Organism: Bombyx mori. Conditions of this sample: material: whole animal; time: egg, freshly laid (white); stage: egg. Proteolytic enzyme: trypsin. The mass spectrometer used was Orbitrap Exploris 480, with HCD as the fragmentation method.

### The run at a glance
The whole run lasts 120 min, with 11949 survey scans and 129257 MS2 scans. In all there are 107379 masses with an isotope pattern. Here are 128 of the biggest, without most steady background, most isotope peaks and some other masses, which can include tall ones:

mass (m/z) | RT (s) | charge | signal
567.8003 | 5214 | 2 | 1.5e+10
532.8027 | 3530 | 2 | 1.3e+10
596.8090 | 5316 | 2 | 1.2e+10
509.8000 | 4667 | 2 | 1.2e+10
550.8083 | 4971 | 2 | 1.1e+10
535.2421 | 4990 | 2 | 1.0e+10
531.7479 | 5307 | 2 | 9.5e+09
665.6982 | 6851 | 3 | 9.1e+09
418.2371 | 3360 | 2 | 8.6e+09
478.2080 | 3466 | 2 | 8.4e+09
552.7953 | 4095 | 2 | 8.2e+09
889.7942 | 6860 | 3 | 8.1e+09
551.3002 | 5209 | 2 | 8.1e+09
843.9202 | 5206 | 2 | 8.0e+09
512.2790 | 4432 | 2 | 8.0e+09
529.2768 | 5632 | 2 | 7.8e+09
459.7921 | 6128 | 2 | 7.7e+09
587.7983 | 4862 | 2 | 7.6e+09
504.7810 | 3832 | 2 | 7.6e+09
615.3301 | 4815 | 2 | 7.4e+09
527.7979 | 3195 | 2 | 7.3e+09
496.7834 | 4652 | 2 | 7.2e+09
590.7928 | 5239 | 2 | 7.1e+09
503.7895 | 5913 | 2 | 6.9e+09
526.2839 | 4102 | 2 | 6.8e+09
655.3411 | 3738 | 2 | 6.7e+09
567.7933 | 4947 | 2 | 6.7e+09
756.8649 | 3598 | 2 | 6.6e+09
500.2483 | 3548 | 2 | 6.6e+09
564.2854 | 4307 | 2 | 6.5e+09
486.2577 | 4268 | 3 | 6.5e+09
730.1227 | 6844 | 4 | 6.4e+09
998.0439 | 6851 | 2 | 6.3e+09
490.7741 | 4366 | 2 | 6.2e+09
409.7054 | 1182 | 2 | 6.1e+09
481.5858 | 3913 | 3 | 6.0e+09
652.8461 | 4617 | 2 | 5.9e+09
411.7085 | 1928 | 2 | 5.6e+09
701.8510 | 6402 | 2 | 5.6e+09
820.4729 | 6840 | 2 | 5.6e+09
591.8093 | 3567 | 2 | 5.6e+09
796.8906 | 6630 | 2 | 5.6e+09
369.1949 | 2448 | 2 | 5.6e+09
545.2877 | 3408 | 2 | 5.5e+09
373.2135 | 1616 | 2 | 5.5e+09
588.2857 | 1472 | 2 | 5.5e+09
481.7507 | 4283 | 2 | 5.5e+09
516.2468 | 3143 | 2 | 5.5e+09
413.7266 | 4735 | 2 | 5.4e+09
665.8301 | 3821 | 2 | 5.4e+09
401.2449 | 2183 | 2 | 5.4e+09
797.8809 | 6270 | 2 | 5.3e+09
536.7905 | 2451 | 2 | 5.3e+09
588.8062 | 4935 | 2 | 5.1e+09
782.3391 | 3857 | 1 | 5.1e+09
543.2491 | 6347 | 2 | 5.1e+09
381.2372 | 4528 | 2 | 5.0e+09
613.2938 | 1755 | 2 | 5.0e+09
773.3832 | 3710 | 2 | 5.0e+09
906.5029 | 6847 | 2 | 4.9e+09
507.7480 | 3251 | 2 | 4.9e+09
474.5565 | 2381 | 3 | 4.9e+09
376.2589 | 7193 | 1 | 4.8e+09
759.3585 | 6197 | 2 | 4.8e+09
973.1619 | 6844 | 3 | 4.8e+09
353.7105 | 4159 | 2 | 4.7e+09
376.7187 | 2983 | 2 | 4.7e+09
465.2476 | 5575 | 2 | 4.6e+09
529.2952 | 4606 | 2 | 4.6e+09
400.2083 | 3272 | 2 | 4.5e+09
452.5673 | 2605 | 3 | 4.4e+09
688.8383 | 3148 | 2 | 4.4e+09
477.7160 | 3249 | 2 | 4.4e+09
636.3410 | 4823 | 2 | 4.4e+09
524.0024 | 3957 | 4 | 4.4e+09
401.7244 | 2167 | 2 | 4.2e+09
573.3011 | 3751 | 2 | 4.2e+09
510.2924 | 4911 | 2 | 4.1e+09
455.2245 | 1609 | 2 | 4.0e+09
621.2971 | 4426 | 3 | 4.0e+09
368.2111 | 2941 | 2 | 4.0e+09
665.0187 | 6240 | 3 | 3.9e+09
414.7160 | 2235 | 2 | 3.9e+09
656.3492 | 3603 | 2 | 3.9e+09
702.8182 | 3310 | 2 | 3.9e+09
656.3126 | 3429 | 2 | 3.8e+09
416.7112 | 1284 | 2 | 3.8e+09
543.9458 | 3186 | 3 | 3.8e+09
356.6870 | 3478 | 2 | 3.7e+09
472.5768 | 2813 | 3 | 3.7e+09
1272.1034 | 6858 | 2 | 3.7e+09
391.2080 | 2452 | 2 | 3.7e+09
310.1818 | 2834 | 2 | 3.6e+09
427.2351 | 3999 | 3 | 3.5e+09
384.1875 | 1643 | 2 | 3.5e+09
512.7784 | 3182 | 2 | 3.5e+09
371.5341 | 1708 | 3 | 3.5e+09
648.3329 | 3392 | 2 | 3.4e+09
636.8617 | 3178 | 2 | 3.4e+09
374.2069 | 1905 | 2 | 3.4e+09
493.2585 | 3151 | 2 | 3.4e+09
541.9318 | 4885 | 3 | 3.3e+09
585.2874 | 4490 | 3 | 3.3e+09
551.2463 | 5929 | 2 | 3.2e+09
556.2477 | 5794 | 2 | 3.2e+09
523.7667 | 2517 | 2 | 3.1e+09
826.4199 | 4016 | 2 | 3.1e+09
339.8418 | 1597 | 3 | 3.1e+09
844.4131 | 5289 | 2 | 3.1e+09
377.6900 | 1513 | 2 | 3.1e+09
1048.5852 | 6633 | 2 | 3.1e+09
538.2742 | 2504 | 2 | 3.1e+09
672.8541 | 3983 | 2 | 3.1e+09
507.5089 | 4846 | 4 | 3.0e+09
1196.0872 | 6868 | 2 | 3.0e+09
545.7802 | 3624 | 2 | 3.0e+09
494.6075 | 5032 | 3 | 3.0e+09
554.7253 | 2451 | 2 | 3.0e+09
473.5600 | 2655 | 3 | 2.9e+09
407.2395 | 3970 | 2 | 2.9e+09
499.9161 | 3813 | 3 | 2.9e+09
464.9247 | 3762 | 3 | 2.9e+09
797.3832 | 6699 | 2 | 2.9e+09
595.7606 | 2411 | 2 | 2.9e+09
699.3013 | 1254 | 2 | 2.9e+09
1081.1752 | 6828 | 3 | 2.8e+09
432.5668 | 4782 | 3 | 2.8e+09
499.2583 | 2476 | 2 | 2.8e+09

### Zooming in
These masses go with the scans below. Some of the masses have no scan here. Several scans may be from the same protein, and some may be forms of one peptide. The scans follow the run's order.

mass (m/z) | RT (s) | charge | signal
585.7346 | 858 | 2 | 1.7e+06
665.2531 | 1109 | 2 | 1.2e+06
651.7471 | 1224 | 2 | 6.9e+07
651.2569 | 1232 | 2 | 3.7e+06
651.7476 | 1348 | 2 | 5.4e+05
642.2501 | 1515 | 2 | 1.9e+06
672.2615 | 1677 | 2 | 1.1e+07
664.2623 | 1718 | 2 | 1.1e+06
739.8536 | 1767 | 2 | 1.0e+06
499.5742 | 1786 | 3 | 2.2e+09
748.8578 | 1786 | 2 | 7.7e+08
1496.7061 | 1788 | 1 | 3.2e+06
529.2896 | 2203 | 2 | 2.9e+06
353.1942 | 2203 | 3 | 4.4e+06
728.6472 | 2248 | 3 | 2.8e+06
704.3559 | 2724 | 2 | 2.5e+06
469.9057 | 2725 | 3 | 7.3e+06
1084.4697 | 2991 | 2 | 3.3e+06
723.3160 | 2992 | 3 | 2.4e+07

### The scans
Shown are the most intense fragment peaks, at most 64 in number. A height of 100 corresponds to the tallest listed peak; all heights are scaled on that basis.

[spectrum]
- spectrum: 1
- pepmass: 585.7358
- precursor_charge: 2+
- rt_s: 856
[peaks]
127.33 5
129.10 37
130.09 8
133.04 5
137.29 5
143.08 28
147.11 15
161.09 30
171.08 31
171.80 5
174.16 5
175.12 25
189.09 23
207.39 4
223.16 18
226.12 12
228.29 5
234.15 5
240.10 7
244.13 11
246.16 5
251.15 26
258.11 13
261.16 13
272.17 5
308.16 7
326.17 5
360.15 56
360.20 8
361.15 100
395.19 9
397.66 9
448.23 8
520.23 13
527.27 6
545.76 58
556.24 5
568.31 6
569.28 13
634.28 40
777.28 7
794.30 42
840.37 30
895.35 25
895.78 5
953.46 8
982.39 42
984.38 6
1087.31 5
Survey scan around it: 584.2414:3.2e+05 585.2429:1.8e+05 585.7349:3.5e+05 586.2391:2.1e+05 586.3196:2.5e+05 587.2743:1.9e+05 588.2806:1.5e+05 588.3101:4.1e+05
Possible peptides:
1. STSTC[+57.0215]NC[+57.0215]NAR (firm, 99%)
Peak labels: 982.39: y8+ | 794.30: y6+ | 634.28: y5+ | 171.08: b2-H2O+ | 161.09: a2+ | 895.35: y7+ | 175.12: y1+ | 189.09: b2+ | 258.11: b3-H2O+ | 520.23: y4+ | 397.66: y6++ | 360.20: y3+ | 777.28: y6-NH3+ | 133.04: immonium C(cam) | 246.16: y2+

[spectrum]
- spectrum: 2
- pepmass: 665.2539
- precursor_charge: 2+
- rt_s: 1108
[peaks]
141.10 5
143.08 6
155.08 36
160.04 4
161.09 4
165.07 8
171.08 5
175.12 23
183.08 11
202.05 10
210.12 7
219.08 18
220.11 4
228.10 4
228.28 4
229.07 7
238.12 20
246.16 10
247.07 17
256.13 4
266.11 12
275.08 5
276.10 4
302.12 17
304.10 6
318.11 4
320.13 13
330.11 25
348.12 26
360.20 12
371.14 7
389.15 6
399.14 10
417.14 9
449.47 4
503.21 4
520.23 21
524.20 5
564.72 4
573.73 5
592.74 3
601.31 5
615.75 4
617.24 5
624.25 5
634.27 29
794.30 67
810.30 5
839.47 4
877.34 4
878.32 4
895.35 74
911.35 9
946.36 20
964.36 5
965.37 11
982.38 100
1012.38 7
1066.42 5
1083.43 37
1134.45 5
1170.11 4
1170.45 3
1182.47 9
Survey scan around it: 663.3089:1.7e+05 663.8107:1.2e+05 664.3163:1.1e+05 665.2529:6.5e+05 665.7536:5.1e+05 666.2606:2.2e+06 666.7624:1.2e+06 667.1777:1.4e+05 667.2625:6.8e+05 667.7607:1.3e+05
Compared with scan 1, this peptide measures about 159.04 Da heavier. Shared peaks include scan 1's y1+, y2+, y3+, y4+, y5+, y6+, y7+ and y8+. Shifted by that mass: that scan's b2+ to 348.12 (b3+ here).
Possible peptides:
1. [+27.9949]-MSTSTC[+57.0215]NC[+57.0215]NAR (good, 85%)
Peak labels: 982.38: y8+ | 895.35: y7+ | 794.30: y6+ | 1083.43: y9+ | 634.27: y5+ | 348.12: b3+ | 330.11: b3-H2O+ | 175.12: y1+ | 520.23: y4+ | 219.08: a2+ | 247.07: b2+ | 320.13: a3+ | 360.20: y3+ | 965.37: y8-NH3+ | 246.16: y2+ | 417.14: b4-H2O+ | 229.07: b2-H2O+ | 964.36: y8-H2O+ | 617.24: y5-NH3+ | 275.08: C[+57.0215]N internal | 878.32: y7-NH3+ | 877.34: y7-H2O+ | 503.21: y4-NH3+ | 160.04: b1+

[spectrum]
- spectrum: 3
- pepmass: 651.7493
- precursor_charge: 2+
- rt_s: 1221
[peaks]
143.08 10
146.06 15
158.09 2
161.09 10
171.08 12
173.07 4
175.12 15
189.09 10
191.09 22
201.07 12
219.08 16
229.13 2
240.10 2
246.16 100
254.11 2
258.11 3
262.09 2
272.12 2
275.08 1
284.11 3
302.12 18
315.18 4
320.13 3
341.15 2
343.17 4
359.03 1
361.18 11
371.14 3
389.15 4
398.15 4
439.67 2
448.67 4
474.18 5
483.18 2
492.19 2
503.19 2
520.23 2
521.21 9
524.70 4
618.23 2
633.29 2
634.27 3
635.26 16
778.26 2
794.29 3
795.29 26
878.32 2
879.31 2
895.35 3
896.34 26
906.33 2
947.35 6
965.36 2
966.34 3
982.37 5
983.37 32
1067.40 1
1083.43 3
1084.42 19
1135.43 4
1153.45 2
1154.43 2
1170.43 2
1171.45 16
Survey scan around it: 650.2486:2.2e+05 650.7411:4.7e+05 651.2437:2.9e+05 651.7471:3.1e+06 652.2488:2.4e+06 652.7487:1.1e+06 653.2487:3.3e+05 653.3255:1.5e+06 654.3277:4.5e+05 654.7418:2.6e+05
Possible peptides:
1. MSTSTC[+57.0215]NC[+57.0215]N[+0.9840]AR (firm, 99%)
Peak labels: 246.16: y2+ | 983.37: y8+ | 896.34: y7+ | 795.29: y6+ | 191.09: a2+ | 1084.42: y9+ | 302.12: b3-H2O+ | 1171.45: y10+ | 219.08: b2+ | 635.26: y5+ | 175.12: y1+ | 171.08: ST-H2O internal | 201.07: b2-H2O+ | 361.18: y3+ | 161.09: ST-CO internal | 189.09: ST internal | 521.21: y4+ | 343.17: y3-H2O+ | 389.15: b4-H2O+ | 448.67: y7++ | 398.15: y6++ | 320.13: b3+ | 966.34: y8-NH3+ | 778.26: y6-NH3+ | 1153.45: y10-H2O+ | 965.36: y8-H2O+ | 262.09: TC[+57.0215] internal | 879.31: y7-NH3+ | 229.13: y2-NH3+ | 492.19: y8++ | 439.67: y7-H2O++ | 1154.43: y10-NH3+ | 618.23: y5-NH3+ | 158.09: y1-NH3+ | 483.18: y8-H2O++ | 878.32: y7-H2O+ | 275.08: C[+57.0215]N internal

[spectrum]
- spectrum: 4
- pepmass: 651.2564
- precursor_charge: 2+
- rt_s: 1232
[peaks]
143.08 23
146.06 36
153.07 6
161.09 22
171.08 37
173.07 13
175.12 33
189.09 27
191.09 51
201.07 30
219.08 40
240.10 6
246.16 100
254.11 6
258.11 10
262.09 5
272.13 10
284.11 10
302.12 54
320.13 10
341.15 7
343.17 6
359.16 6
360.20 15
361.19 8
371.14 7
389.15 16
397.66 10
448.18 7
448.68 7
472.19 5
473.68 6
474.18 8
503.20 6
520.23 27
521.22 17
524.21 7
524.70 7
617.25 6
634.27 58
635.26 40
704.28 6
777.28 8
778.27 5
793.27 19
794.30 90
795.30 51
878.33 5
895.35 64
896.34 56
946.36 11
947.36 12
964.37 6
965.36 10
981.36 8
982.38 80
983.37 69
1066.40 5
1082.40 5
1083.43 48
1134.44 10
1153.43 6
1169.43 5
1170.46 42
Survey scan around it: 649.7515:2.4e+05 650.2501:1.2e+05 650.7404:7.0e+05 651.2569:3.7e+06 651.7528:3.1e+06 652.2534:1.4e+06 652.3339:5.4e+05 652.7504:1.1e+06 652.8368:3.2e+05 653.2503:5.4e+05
Compared with scan 3, the neutral mass is about 0.99 Da lighter. Recurring here: scan 3's b2+, b3+, y1+ and y2+. Moved by the same mass, divided by the ion's charge: that scan's y3+ to 360.20, y4+ to 520.23, y5+ to 634.27, y6+ to 794.30, y6++ to 397.66.
Possible peptides:
1. MSTSTC[+57.0215]NC[+57.0215]NAR (firm, 99%)
Peak labels: 246.16: y2+ | 794.30: y6+ | 982.38: y8+ | 895.35: y7+ | 634.27: y5+ | 302.12: b3-H2O+ | 191.09: a2+ | 1083.43: y9+ | 1170.46: y10+ | 219.08: b2+ | 171.08: ST-H2O internal | 175.12: y1+ | 201.07: b2-H2O+ | 189.09: ST internal | 520.23: y4+ | 161.09: ST-CO internal | 389.15: b4-H2O+ | 360.20: y3+ | 397.66: y6++ | 965.36: y8-NH3+ | 320.13: b3+ | 777.28: y6-NH3+ | 448.18: y7++ | 964.37: y8-H2O+ | 617.25: y5-NH3+ | 343.17: y3-NH3+ | 503.20: y4-NH3+ | 1153.43: y10-NH3+ | 1066.40: y9-NH3+ | 262.09: TC[+57.0215] internal | 878.33: y7-NH3+

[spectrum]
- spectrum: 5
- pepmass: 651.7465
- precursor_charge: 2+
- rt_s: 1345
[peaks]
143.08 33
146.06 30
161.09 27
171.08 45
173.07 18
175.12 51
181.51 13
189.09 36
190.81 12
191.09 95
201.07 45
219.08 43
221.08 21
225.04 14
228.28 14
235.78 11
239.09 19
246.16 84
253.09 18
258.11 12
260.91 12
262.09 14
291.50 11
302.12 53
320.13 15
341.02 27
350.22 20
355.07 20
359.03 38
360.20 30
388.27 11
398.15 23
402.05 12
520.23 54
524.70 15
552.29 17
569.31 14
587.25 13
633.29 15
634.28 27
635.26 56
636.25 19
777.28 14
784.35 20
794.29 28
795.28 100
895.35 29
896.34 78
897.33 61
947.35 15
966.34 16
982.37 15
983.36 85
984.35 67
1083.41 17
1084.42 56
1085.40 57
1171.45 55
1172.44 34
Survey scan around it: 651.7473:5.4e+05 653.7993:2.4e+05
The same precursor as scan 3, but 2 min later. A modification may sit on another residue here, which would move the fragments between the two sites. Recurring here: that scan's y2+, y5+, y6+, y6++, y7+, y8+, y9+ and y10+.
Possible peptides:
1. MSTSTC[+57.0215]N[+0.9840]C[+57.0215]NAR (good, 85%)
2. MSTSTC[+57.0215]NC[+57.0215]N[+0.9840]AR (speculative, 15%)
The peaks do not settle the modification site.
Peak labels for the leading candidate: 795.28: y6+ | 191.09: a2+ | 983.36: y8+ | 246.16: y2+ | 896.34: y7+ | 635.26: y5+ | 1084.42: y9+ | 1171.45: y10+ | 520.23: y4+ | 302.12: b3-H2O+ | 175.12: y1+ | 201.07: b2-H2O+ | 171.08: ST-H2O internal | 219.08: b2+ | 189.09: ST internal | 360.20: y3+ | 161.09: ST-CO internal | 398.15: y6++ | 966.34: y8-NH3+ | 320.13: b3+ | 262.09: TC[+57.0215] internal

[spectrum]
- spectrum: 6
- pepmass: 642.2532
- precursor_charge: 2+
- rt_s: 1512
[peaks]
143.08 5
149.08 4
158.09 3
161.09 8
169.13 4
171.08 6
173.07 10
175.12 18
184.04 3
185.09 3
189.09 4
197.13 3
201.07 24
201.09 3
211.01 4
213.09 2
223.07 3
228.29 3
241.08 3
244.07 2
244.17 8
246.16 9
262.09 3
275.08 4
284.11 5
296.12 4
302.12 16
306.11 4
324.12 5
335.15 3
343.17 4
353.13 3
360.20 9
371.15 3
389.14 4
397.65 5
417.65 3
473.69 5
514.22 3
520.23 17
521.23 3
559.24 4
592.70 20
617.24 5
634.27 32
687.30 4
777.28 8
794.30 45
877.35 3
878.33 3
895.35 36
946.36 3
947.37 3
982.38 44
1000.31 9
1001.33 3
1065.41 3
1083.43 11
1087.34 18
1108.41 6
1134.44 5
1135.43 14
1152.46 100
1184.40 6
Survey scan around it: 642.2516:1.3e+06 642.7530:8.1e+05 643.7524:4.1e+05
Against scan 4, the neutral mass is about 18.01 Da lighter. Recurring here: scan 4's y3+, y4+, y5+, y6+, y6++, y7+, y8+ and y9+. Moved by the same mass: that scan's b2+ to 201.07, b3+ to 302.12, y10+ to 1152.46.
Possible peptides:
1. MS[-18.0106]TSTC[+57.0215]NC[+57.0215]NAR (good, 90%)
Peak labels: 1152.46: y10+ | 794.30: y6+ | 982.38: y8+ | 895.35: y7+ | 634.27: y5+ | 201.07: b2+ | 175.12: y1+ | 520.23: y4+ | 302.12: b3+ | 1135.43: y10-NH3+ | 1083.43: y9+ | 173.07: a2+ | 360.20: y3+ | 246.16: y2+ | 161.09: TS-CO internal | 777.28: y6-NH3+ | 171.08: S[-18.0106]T internal | 143.08: S[-18.0106]T-CO internal | 284.11: b3-H2O+ | 1134.44: y10-H2O+ | 397.65: y6++ | 617.24: y5-NH3+ | 189.09: TS internal | 275.08: C[+57.0215]N internal | 343.17: y3-NH3+ | 877.35: y7-H2O+ | 262.09: TC[+57.0215] internal | 1065.41: y9-H2O+ | 158.09: y1-NH3+ | 244.07: TC[+57.0215]-H2O internal

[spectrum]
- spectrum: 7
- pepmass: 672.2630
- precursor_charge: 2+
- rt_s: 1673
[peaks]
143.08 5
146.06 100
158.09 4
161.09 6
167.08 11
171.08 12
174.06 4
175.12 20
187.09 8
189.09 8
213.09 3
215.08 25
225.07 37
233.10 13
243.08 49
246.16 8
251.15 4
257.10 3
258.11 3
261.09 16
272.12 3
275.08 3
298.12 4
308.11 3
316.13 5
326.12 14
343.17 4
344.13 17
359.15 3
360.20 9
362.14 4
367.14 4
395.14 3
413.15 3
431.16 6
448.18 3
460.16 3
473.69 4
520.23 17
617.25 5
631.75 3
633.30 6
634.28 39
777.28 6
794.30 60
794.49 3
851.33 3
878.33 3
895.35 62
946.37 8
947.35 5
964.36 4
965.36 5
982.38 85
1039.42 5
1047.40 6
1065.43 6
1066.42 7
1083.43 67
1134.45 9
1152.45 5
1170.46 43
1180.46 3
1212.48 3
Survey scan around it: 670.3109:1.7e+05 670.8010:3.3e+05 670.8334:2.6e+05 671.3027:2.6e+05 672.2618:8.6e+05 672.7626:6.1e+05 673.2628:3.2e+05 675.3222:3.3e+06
Compared with scan 4, the neutral mass is about 42.01 Da heavier. The peaks in common include that scan's y4+, y5+, y6+, y7+, y7++, y8+, y9+ and y10+. Shifted by that mass: that scan's b2+ to 261.09, b3+ to 362.14.
Possible peptides:
1. [+26.0157]-M[+15.9949]STSTC[+57.0215]NC[+57.0215]NAR (good, 90%)
Peak labels: 146.06: a1+ | 982.38: y8+ | 1083.43: y9+ | 895.35: y7+ | 794.30: y6+ | 243.08: b2-H2O+ | 1170.46: y10+ | 634.28: y5+ | 175.12: y1+ | 344.13: b3-H2O+ | 520.23: y4+ | 261.09: b2+ | 233.10: a2+ | 171.08: ST-H2O internal | 360.20: y3+ | 246.16: y2+ | 189.09: ST internal | 1065.43: y9-H2O+ | 777.28: y6-NH3+ | 161.09: ST-CO internal | 431.16: b4-H2O+ | 1152.45: y10-H2O+ | 965.36: y8-NH3+ | 617.25: y5-NH3+ | 174.06: b1+ | 362.14: b3+ | 343.17: y3-NH3+ | 158.09: y1-NH3+ | 448.18: y7++ | 878.33: y7-NH3+ | 460.16: NC[+57.0215]NA internal | 275.08: C[+57.0215]N internal

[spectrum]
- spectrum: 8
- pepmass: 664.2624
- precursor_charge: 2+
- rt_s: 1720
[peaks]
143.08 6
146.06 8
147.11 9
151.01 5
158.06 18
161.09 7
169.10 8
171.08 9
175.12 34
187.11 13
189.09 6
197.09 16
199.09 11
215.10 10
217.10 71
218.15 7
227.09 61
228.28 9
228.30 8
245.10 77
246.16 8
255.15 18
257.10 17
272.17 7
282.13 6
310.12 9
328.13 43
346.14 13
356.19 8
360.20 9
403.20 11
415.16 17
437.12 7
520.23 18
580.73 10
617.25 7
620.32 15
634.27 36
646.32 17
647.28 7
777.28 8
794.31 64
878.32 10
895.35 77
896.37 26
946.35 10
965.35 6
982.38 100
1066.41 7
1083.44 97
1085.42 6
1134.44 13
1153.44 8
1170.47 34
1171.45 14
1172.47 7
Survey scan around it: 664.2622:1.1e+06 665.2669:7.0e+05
Against scan 7, this peptide measures about 16.00 Da lighter. Shared peaks include scan 7's y3+, y4+, y5+, y6+, y7+, y8+, y9+ and y10+. Shifted by that mass: scan 7's b1+ to 158.06, b2+ to 245.10, b3+ to 346.14.
Possible peptides:
1. [+26.0157]-MSTSTC[+57.0215]NC[+57.0215]NAR (good, 90%)
Peak labels: 982.38: y8+ | 1083.44: y9+ | 245.10: b2+ | 895.35: y7+ | 217.10: a2+ | 794.31: y6+ | 227.09: b2-H2O+ | 328.13: b3-H2O+ | 634.27: y5+ | 175.12: y1+ | 1170.47: y10+ | 520.23: y4+ | 158.06: b1+ | 415.16: b4-H2O+ | 346.14: b3+ | 878.32: y7-NH3+ | 171.08: ST-H2O internal | 360.20: y3+ | 1153.44: y10-NH3+ | 777.28: y6-NH3+ | 246.16: y2+ | 1066.41: y9-NH3+ | 617.25: y5-NH3+ | 161.09: ST-CO internal | 189.09: ST internal

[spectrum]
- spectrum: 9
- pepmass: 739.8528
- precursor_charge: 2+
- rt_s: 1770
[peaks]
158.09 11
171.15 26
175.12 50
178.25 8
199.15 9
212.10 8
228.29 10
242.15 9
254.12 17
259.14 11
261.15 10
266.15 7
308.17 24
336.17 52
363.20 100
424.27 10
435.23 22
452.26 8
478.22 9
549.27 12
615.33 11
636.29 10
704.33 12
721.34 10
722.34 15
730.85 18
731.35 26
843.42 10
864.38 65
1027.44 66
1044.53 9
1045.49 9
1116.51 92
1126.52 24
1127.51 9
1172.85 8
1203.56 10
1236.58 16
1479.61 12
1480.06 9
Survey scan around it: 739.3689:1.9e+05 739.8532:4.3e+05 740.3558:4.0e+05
Possible peptides:
1. D[-18.0106]RVVYGGNSADSTR (good, 90%)
Peak labels: 363.20: y3+ | 1116.51: b11+ | 1027.44: y10+ | 864.38: y9+ | 336.17: b3-NH3+ | 175.12: y1+ | 171.15: VV-CO internal | 731.35: precursor-NH3++ | 1126.52: y11+ | 435.23: b4-NH3+ | 730.85: precursor-H2O++ | 254.12: b2+ | 549.27: y5+ | 615.33: b5+ | 259.14: y2-NH3+ | 158.09: y1-NH3+ | 636.29: y6+ | 843.42: b8+ | 1203.56: b12+ | 478.22: y4+ | 199.15: VV internal | 452.26: b4+

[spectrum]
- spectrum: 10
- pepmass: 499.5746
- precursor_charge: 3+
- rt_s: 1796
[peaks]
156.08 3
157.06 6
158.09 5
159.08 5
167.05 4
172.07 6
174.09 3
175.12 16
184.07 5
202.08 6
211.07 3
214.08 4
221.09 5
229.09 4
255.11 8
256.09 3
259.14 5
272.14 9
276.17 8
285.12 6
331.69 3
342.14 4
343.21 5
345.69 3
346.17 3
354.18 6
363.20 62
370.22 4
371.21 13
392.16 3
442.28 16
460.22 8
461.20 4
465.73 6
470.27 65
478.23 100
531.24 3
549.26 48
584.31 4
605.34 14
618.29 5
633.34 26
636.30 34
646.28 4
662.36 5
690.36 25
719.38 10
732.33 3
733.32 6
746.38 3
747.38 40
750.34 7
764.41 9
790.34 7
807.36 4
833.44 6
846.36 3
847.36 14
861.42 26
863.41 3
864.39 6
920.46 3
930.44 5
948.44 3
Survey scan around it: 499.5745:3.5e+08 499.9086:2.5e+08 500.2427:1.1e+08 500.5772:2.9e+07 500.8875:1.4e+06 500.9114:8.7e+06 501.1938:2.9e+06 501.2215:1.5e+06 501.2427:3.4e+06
Compared with scan 9, this peptide measures about 18.01 Da heavier. The peaks in common include scan 9's y1+, y3+, y4+, y5+, y6+ and y9+. Moved by the same mass: that scan's b2+ to 272.14, b4+ to 470.27, b5+ to 633.34, b8+ to 861.42.
Possible peptides:
1. DRVVYGGNSADSTR (firm, 99%)
Peak labels: 478.23: y4+ | 470.27: b4+ | 363.20: y3+ | 549.26: y5+ | 747.38: b7+ | 636.30: y6+ | 633.34: b5+ | 861.42: b8+ | 690.36: b6+ | 442.28: a4+ | 175.12: y1+ | 605.34: a5+ | 847.36: y9-NH3+ | 371.21: b3+ | 719.38: a7+ | 272.14: b2+ | 460.22: y4-H2O+ | 255.11: b2-NH3+ | 276.17: y2+ | 750.34: y7+ | 790.34: y8-NH3+ | 354.18: b3-NH3+ | 733.32: y7-NH3+ | 202.08: NS internal | 172.07: GN internal | 465.73: b9-H2O++ | 864.39: y9+ | 159.08: SA internal | 221.09: YG internal | 343.21: a3+ | 930.44: b9-H2O+ | 618.29: y6-H2O+ | 662.36: a6+ | 259.14: y2-NH3+ | 184.07: NS-H2O internal | 158.09: y1-NH3+ | 229.09: GGN internal | 807.36: y8+ | 461.20: y4-NH3+ | 346.17: y3-NH3+ | 732.33: y7-H2O+ | 846.36: y9-H2O+ | 174.09: NS-CO internal | 345.69: b6++ | 392.16: YGGN internal

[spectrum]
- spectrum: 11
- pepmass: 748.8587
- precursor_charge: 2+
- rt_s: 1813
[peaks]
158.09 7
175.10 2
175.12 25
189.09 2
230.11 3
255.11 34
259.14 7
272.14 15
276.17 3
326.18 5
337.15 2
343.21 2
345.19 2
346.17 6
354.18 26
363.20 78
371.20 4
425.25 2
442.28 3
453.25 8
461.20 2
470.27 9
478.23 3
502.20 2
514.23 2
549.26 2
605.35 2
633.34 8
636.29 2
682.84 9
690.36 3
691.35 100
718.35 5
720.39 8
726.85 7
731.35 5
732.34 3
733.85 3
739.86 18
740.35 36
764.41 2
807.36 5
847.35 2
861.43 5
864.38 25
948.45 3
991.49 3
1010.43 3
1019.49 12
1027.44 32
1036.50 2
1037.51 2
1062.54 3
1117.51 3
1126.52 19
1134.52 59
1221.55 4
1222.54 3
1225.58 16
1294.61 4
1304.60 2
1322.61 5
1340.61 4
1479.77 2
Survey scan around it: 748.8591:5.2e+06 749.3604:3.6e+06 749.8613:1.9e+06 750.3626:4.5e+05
Same neutral mass as scan 10, in a different charge state and at about the same time. The peaks in common include scan 10's y1+, y2+, y3+, y4+, y5+, y6+, y8+ and y9+.
Possible peptides:
1. DRVVYGGNSADSTR (firm, 99%)
Peak labels: 691.35: y13++ | 363.20: y3+ | 1134.52: b11+ | 740.35: precursor-NH3++ | 255.11: b2-NH3+ | 1027.44: y10+ | 354.18: b3-NH3+ | 864.38: y9+ | 175.12: y1+ | 1126.52: y11+ | 739.86: precursor-H2O++ | 1225.58: y12+ | 272.14: b2+ | 1019.49: b10+ | 682.84: y13-NH3++ | 470.27: b4+ | 453.25: b4-NH3+ | 633.34: b5+ | 158.09: y1-NH3+ | 259.14: y2-NH3+ | 346.17: y3-NH3+ | 807.36: y8+ | 861.43: b8+ | 371.20: b3+ | 1221.55: b12+ | 276.17: y2+ | 442.28: a4+ | 478.23: y4+ | 991.49: a10+ | 948.45: b9+ | 690.36: b6+ | 461.20: y4-NH3+ | 636.29: y6+ | 345.19: y3-H2O+ | 189.09: ST internal | 514.23: y10++ | 1304.60: b13-H2O+ | 343.21: a3+ | 847.35: y9-NH3+ | 549.26: y5+

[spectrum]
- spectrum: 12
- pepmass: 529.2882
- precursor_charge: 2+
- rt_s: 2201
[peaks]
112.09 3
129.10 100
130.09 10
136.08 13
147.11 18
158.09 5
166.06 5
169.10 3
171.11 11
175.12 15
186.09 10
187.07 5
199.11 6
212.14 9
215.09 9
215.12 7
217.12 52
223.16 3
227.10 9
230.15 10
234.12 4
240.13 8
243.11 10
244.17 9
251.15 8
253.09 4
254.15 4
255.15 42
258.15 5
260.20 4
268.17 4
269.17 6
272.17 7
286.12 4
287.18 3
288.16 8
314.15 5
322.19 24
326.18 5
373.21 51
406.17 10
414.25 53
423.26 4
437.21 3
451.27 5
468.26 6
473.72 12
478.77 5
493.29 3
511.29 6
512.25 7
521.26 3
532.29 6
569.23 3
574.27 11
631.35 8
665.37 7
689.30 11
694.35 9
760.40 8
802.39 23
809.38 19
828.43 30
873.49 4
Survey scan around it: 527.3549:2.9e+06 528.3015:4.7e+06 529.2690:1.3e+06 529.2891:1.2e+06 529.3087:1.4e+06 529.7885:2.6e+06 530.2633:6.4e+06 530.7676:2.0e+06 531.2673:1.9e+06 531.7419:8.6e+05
Possible peptides:
1. TKYNQYLK (good, 85%)
Peak labels: 129.10: y1-H2O+ | 828.43: y6+ | 147.11: y1+ | 136.08: immonium Y | 230.15: b2+ | 130.09: y1-NH3+ | 212.14: b2-H2O+ | 665.37: y5+ | 478.77: y7++ | 423.26: y3+ | 260.20: y2+

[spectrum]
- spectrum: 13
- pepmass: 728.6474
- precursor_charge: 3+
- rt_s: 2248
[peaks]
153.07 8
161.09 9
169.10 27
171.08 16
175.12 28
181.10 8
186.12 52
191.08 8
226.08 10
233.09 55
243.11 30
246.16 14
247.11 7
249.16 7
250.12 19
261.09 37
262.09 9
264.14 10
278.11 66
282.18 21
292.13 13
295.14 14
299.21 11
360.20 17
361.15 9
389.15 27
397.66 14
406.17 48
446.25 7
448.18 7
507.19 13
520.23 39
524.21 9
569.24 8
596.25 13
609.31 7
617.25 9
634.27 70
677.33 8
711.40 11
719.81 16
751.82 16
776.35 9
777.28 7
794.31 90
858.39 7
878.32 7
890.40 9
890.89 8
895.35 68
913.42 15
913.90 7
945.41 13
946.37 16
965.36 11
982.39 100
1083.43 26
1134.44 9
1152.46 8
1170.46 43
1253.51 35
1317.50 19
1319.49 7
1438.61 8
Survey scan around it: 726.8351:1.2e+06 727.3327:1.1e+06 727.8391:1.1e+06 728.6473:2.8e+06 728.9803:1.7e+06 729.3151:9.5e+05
Compared with scan 7, this peptide measures about 840.41 Da heavier. Recurring here: that scan's y4+, y5+, y6+, y7+, y7++, y8+, y9+ and y10+.
Possible peptides:
1. YNQYLK[+57.0215]M[+15.9949]STSTC[+57.0215]NC[+57.0215]NAR (good, 90%)
Peak labels: 982.39: y8+ | 794.31: y6+ | 634.27: y5+ | 895.35: y7+ | 278.11: b2+ | 406.17: b3+ | 1170.46: y10+ | 520.23: y4+ | 261.09: b2-NH3+ | 1253.51: y11-CH4SO+ | 243.11: NQ internal | 175.12: y1+ | 389.15: b3-NH3+ | 1083.43: y9+ | 1317.50: y11+ | 250.12: a2+ | 360.20: y3+ | 751.82: y12++ | 719.81: y12-CH4SO++ | 246.16: y2+ | 397.66: y6++ | 292.13: QY internal | 945.41: y15-NH3++ | 965.36: y8-NH3+ | 299.21: LK[+57.0215] internal | 264.14: QY-CO internal | 617.25: y5-NH3+ | 262.09: TC[+57.0215] internal | 569.24: b4+ | 1152.46: y10-H2O+ | 1438.61: y12-CH4SO+ | 448.18: y7++ | 777.28: y6-NH3+ | 878.32: y7-NH3+ | 609.31: YLK[+57.0215]M[+15.9949] internal

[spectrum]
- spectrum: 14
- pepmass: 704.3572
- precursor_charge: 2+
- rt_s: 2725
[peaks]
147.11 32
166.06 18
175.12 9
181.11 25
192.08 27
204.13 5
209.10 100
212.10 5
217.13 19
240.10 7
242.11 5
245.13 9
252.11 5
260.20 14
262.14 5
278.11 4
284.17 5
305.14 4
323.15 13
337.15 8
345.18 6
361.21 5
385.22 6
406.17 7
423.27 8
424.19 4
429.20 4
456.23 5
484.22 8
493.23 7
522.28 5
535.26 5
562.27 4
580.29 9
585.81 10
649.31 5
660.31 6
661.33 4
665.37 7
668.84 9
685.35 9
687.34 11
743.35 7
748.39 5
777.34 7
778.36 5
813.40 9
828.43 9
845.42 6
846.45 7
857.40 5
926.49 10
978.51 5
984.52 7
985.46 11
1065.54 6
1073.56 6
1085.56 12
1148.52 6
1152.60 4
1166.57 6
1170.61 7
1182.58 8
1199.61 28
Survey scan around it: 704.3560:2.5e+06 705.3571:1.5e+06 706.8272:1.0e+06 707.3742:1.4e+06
Against scan 12, the neutral mass is about 350.14 Da heavier. Recurring here: that scan's y1+, y2+, y3+, y5+ and y6+. Shifted by that mass: scan 12's b2+ to 580.29 (b5+ here).
Possible peptides:
1. AHNTK[+27.9949]YNQYLK (good, 90%)
Peak labels: 209.10: b2+ | 147.11: y1+ | 1199.61: y9+ | 181.11: a2+ | 260.20: y2+ | 323.15: b3+ | 1085.56: y8+ | 985.46: b8+ | 828.43: y6+ | 580.29: b5+ | 668.84: y10++ | 484.22: b8-H2O++ | 423.27: y3+ | 1182.58: y9-NH3+ | 743.35: b6+ | 493.23: b8++ | 984.52: y7+ | 665.37: y5+ | 406.17: YNQ internal | 1148.52: b9+ | 252.11: HN internal | 535.26: NTK[+27.9949]Y internal | 857.40: b7+ | 562.27: b5-H2O+ | 424.19: b4+ | 278.11: YN internal | 305.14: b3-H2O+ | 429.20: b7++

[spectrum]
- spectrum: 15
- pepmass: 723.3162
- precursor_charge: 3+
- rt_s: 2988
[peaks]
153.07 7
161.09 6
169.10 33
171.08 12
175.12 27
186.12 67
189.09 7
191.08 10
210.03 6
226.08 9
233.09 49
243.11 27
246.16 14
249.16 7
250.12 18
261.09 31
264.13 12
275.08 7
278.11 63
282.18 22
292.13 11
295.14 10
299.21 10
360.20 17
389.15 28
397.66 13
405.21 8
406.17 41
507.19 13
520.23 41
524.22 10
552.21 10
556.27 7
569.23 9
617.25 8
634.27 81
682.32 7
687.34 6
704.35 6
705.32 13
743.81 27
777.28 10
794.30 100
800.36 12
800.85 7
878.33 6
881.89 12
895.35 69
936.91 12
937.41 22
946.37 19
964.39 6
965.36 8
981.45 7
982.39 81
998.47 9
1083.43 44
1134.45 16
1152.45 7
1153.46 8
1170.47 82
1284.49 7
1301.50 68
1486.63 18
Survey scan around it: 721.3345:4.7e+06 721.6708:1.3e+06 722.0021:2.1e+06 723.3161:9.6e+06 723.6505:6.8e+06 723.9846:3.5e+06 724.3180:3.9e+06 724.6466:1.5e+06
Relative to scan 13, the neutral mass is about 15.99 Da lighter. The peaks in common include that scan's y4+, y5+, y6+, y6++, y7+, y8+, y9+ and y10+. Shifted by that mass, divided by the ion's charge: scan 13's y11+ to 1301.50, y12++ to 743.81.
Possible peptides:
1. YNQYLK[+57.0215]MSTSTC[+57.0215]NC[+57.0215]NAR (good, 90%)
Peak labels: 794.30: y6+ | 1170.47: y10+ | 634.27: y5+ | 982.39: y8+ | 895.35: y7+ | 1301.50: y11+ | 278.11: b2+ | 1083.43: y9+ | 406.17: b3+ | 520.23: y4+ | 261.09: b2-NH3+ | 389.15: b3-NH3+ | 743.81: y12++ | 175.12: y1+ | 243.11: NQ internal | 937.41: y15-NH3++ | 250.12: a2+ | 1486.63: y12+ | 360.20: y3+ | 246.16: y2+ | 397.66: y6++ | 171.08: ST-H2O internal | 936.91: y15-H2O++ | 881.89: y14++ | 800.36: y13++ | 264.13: QY-CO internal | 292.13: QY internal | 299.21: LK[+57.0215] internal | 552.21: b4-NH3+ | 777.28: y6-NH3+ | 998.47: b7+ | 569.23: b4+ | 405.21: QYL internal | 617.25: y5-NH3+ | 1153.46: y10-H2O+ isotope | 965.36: y8-NH3+ | 1284.49: y11-NH3+ | 981.45: b7-NH3+ | 189.09: ST internal | 275.08: C[+57.0215]N internal | 1152.45: y10-H2O+ | 682.32: b5+ | 878.33: y7-NH3+ | 161.09: ST-CO internal

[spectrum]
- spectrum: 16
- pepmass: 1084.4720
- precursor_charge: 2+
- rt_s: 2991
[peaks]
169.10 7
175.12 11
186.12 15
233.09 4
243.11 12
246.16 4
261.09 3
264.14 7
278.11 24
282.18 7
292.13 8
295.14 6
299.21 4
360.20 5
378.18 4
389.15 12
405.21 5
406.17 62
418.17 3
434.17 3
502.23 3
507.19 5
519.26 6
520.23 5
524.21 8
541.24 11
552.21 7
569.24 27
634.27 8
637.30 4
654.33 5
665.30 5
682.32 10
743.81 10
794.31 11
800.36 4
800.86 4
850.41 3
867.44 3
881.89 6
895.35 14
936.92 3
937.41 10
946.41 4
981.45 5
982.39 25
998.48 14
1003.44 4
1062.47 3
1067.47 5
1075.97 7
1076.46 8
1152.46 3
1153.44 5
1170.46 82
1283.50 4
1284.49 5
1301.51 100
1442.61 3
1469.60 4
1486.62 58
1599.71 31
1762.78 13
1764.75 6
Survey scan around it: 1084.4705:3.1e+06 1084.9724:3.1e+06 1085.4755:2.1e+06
Same neutral mass as scan 15, in a different charge state and at about the same time. Recurring here: that scan's y7+, y8+, y10+, y11+, y12+, y12++, y13++ and y14++.
Possible peptides:
1. YNQYLK[+57.0215]MSTSTC[+57.0215]NC[+57.0215]NAR (good, 90%)
Peak labels: 1301.51: y11+ | 1170.46: y10+ | 406.17: b3+ | 1486.62: y12+ | 1599.71: y13+ | 569.24: b4+ | 982.39: y8+ | 278.11: b2+ | 998.48: b7+ | 895.35: y7+ | 1762.78: y14+ | 389.15: b3-NH3+ | 243.11: NQ internal | 541.24: a4+ | 175.12: y1+ | 794.31: y6+ | 743.81: y12++ | 682.32: b5+ | 937.41: y15-NH3++ | 634.27: y5+ | 292.13: QY internal | 264.14: QY-CO internal | 1075.97: precursor-NH3++ | 552.21: b4-NH3+ | 519.26: NQYL internal | 881.89: y14++ | 360.20: y3+ | 520.23: y4+ | 405.21: QYL internal | 1284.49: y11-NH3+ | 665.30: b5-NH3+ | 1153.44: y10-NH3+ | 654.33: a5+ | 981.45: b7-NH3+ | 1469.60: y12-NH3+ | 378.18: a3+ | 246.16: y2+ | 637.30: b10++ | 299.21: LK[+57.0215] internal | 1283.50: y11-H2O+ | 800.36: y13++ | 850.41: b6-NH3+ | 867.44: b6+ | 1152.46: y10-H2O+ | 261.09: b2-NH3+ | 936.92: y15-H2O++

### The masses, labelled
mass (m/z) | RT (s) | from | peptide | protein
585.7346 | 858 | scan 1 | STSTC[+57.0215]NC[+57.0215]NAR | Low molecular mass lipoprotein PBMHP-12 (P09335)
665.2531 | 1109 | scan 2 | [+27.9949]-MSTSTC[+57.0215]NC[+57.0215]NAR | Low molecular mass lipoprotein PBMHP-12 (P09335)
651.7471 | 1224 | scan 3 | MSTSTC[+57.0215]NC[+57.0215]N[+0.9840]AR | Low molecular mass lipoprotein PBMHP-12 (P09335)
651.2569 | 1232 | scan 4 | MSTSTC[+57.0215]NC[+57.0215]NAR | Low molecular mass lipoprotein PBMHP-12 (P09335)
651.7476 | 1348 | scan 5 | MSTSTC[+57.0215]N[+0.9840]C[+57.0215]NAR (site uncertain) | Low molecular mass lipoprotein PBMHP-12 (P09335)
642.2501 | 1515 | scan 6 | MS[-18.0106]TSTC[+57.0215]NC[+57.0215]NAR | Low molecular mass lipoprotein PBMHP-12 (P09335)
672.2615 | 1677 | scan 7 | [+26.0157]-M[+15.9949]STSTC[+57.0215]NC[+57.0215]NAR | Low molecular mass lipoprotein PBMHP-12 (P09335)
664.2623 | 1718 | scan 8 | [+26.0157]-MSTSTC[+57.0215]NC[+57.0215]NAR | Low molecular mass lipoprotein PBMHP-12 (P09335)
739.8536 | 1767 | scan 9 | D[-18.0106]RVVYGGNSADSTR | Low molecular mass lipoprotein PBMHP-12 (P09335)
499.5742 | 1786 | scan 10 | DRVVYGGNSADSTR | Low molecular mass lipoprotein PBMHP-12 (P09335)
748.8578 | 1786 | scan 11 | DRVVYGGNSADSTR | Low molecular mass lipoprotein PBMHP-12 (P09335)
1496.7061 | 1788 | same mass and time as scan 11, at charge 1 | DRVVYGGNSADSTR | Low molecular mass lipoprotein PBMHP-12 (P09335)
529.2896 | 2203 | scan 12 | TKYNQYLK | Low molecular mass lipoprotein PBMHP-12 (P09335) (or a close relative)
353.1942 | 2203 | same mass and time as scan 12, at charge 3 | TKYNQYLK | Low molecular mass lipoprotein PBMHP-12 (P09335) (or a close relative)
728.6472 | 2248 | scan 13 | YNQYLK[+57.0215]M[+15.9949]STSTC[+57.0215]NC[+57.0215]NAR | Low molecular mass lipoprotein PBMHP-12 (P09335)
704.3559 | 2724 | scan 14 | AHNTK[+27.9949]YNQYLK | Low molecular mass lipoprotein PBMHP-12 (P09335)
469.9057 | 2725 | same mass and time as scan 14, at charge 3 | AHNTK[+27.9949]YNQYLK | Low molecular mass lipoprotein PBMHP-12 (P09335)
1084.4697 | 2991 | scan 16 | YNQYLK[+57.0215]MSTSTC[+57.0215]NC[+57.0215]NAR | Low molecular mass lipoprotein PBMHP-12 (P09335)
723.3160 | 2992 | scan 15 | YNQYLK[+57.0215]MSTSTC[+57.0215]NC[+57.0215]NAR | Low molecular mass lipoprotein PBMHP-12 (P09335)

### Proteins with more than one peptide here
- Scans 1, 2, 3, 4, 5, 6, 7, 8, 9, 10, 11, 12, 13, 14, 15 and 16: 6 peptides of Low molecular mass lipoprotein PBMHP-12 (P09335). These scans cover residues 167-202 of its 264 residues. 1 of the peptides could also come from a close relative.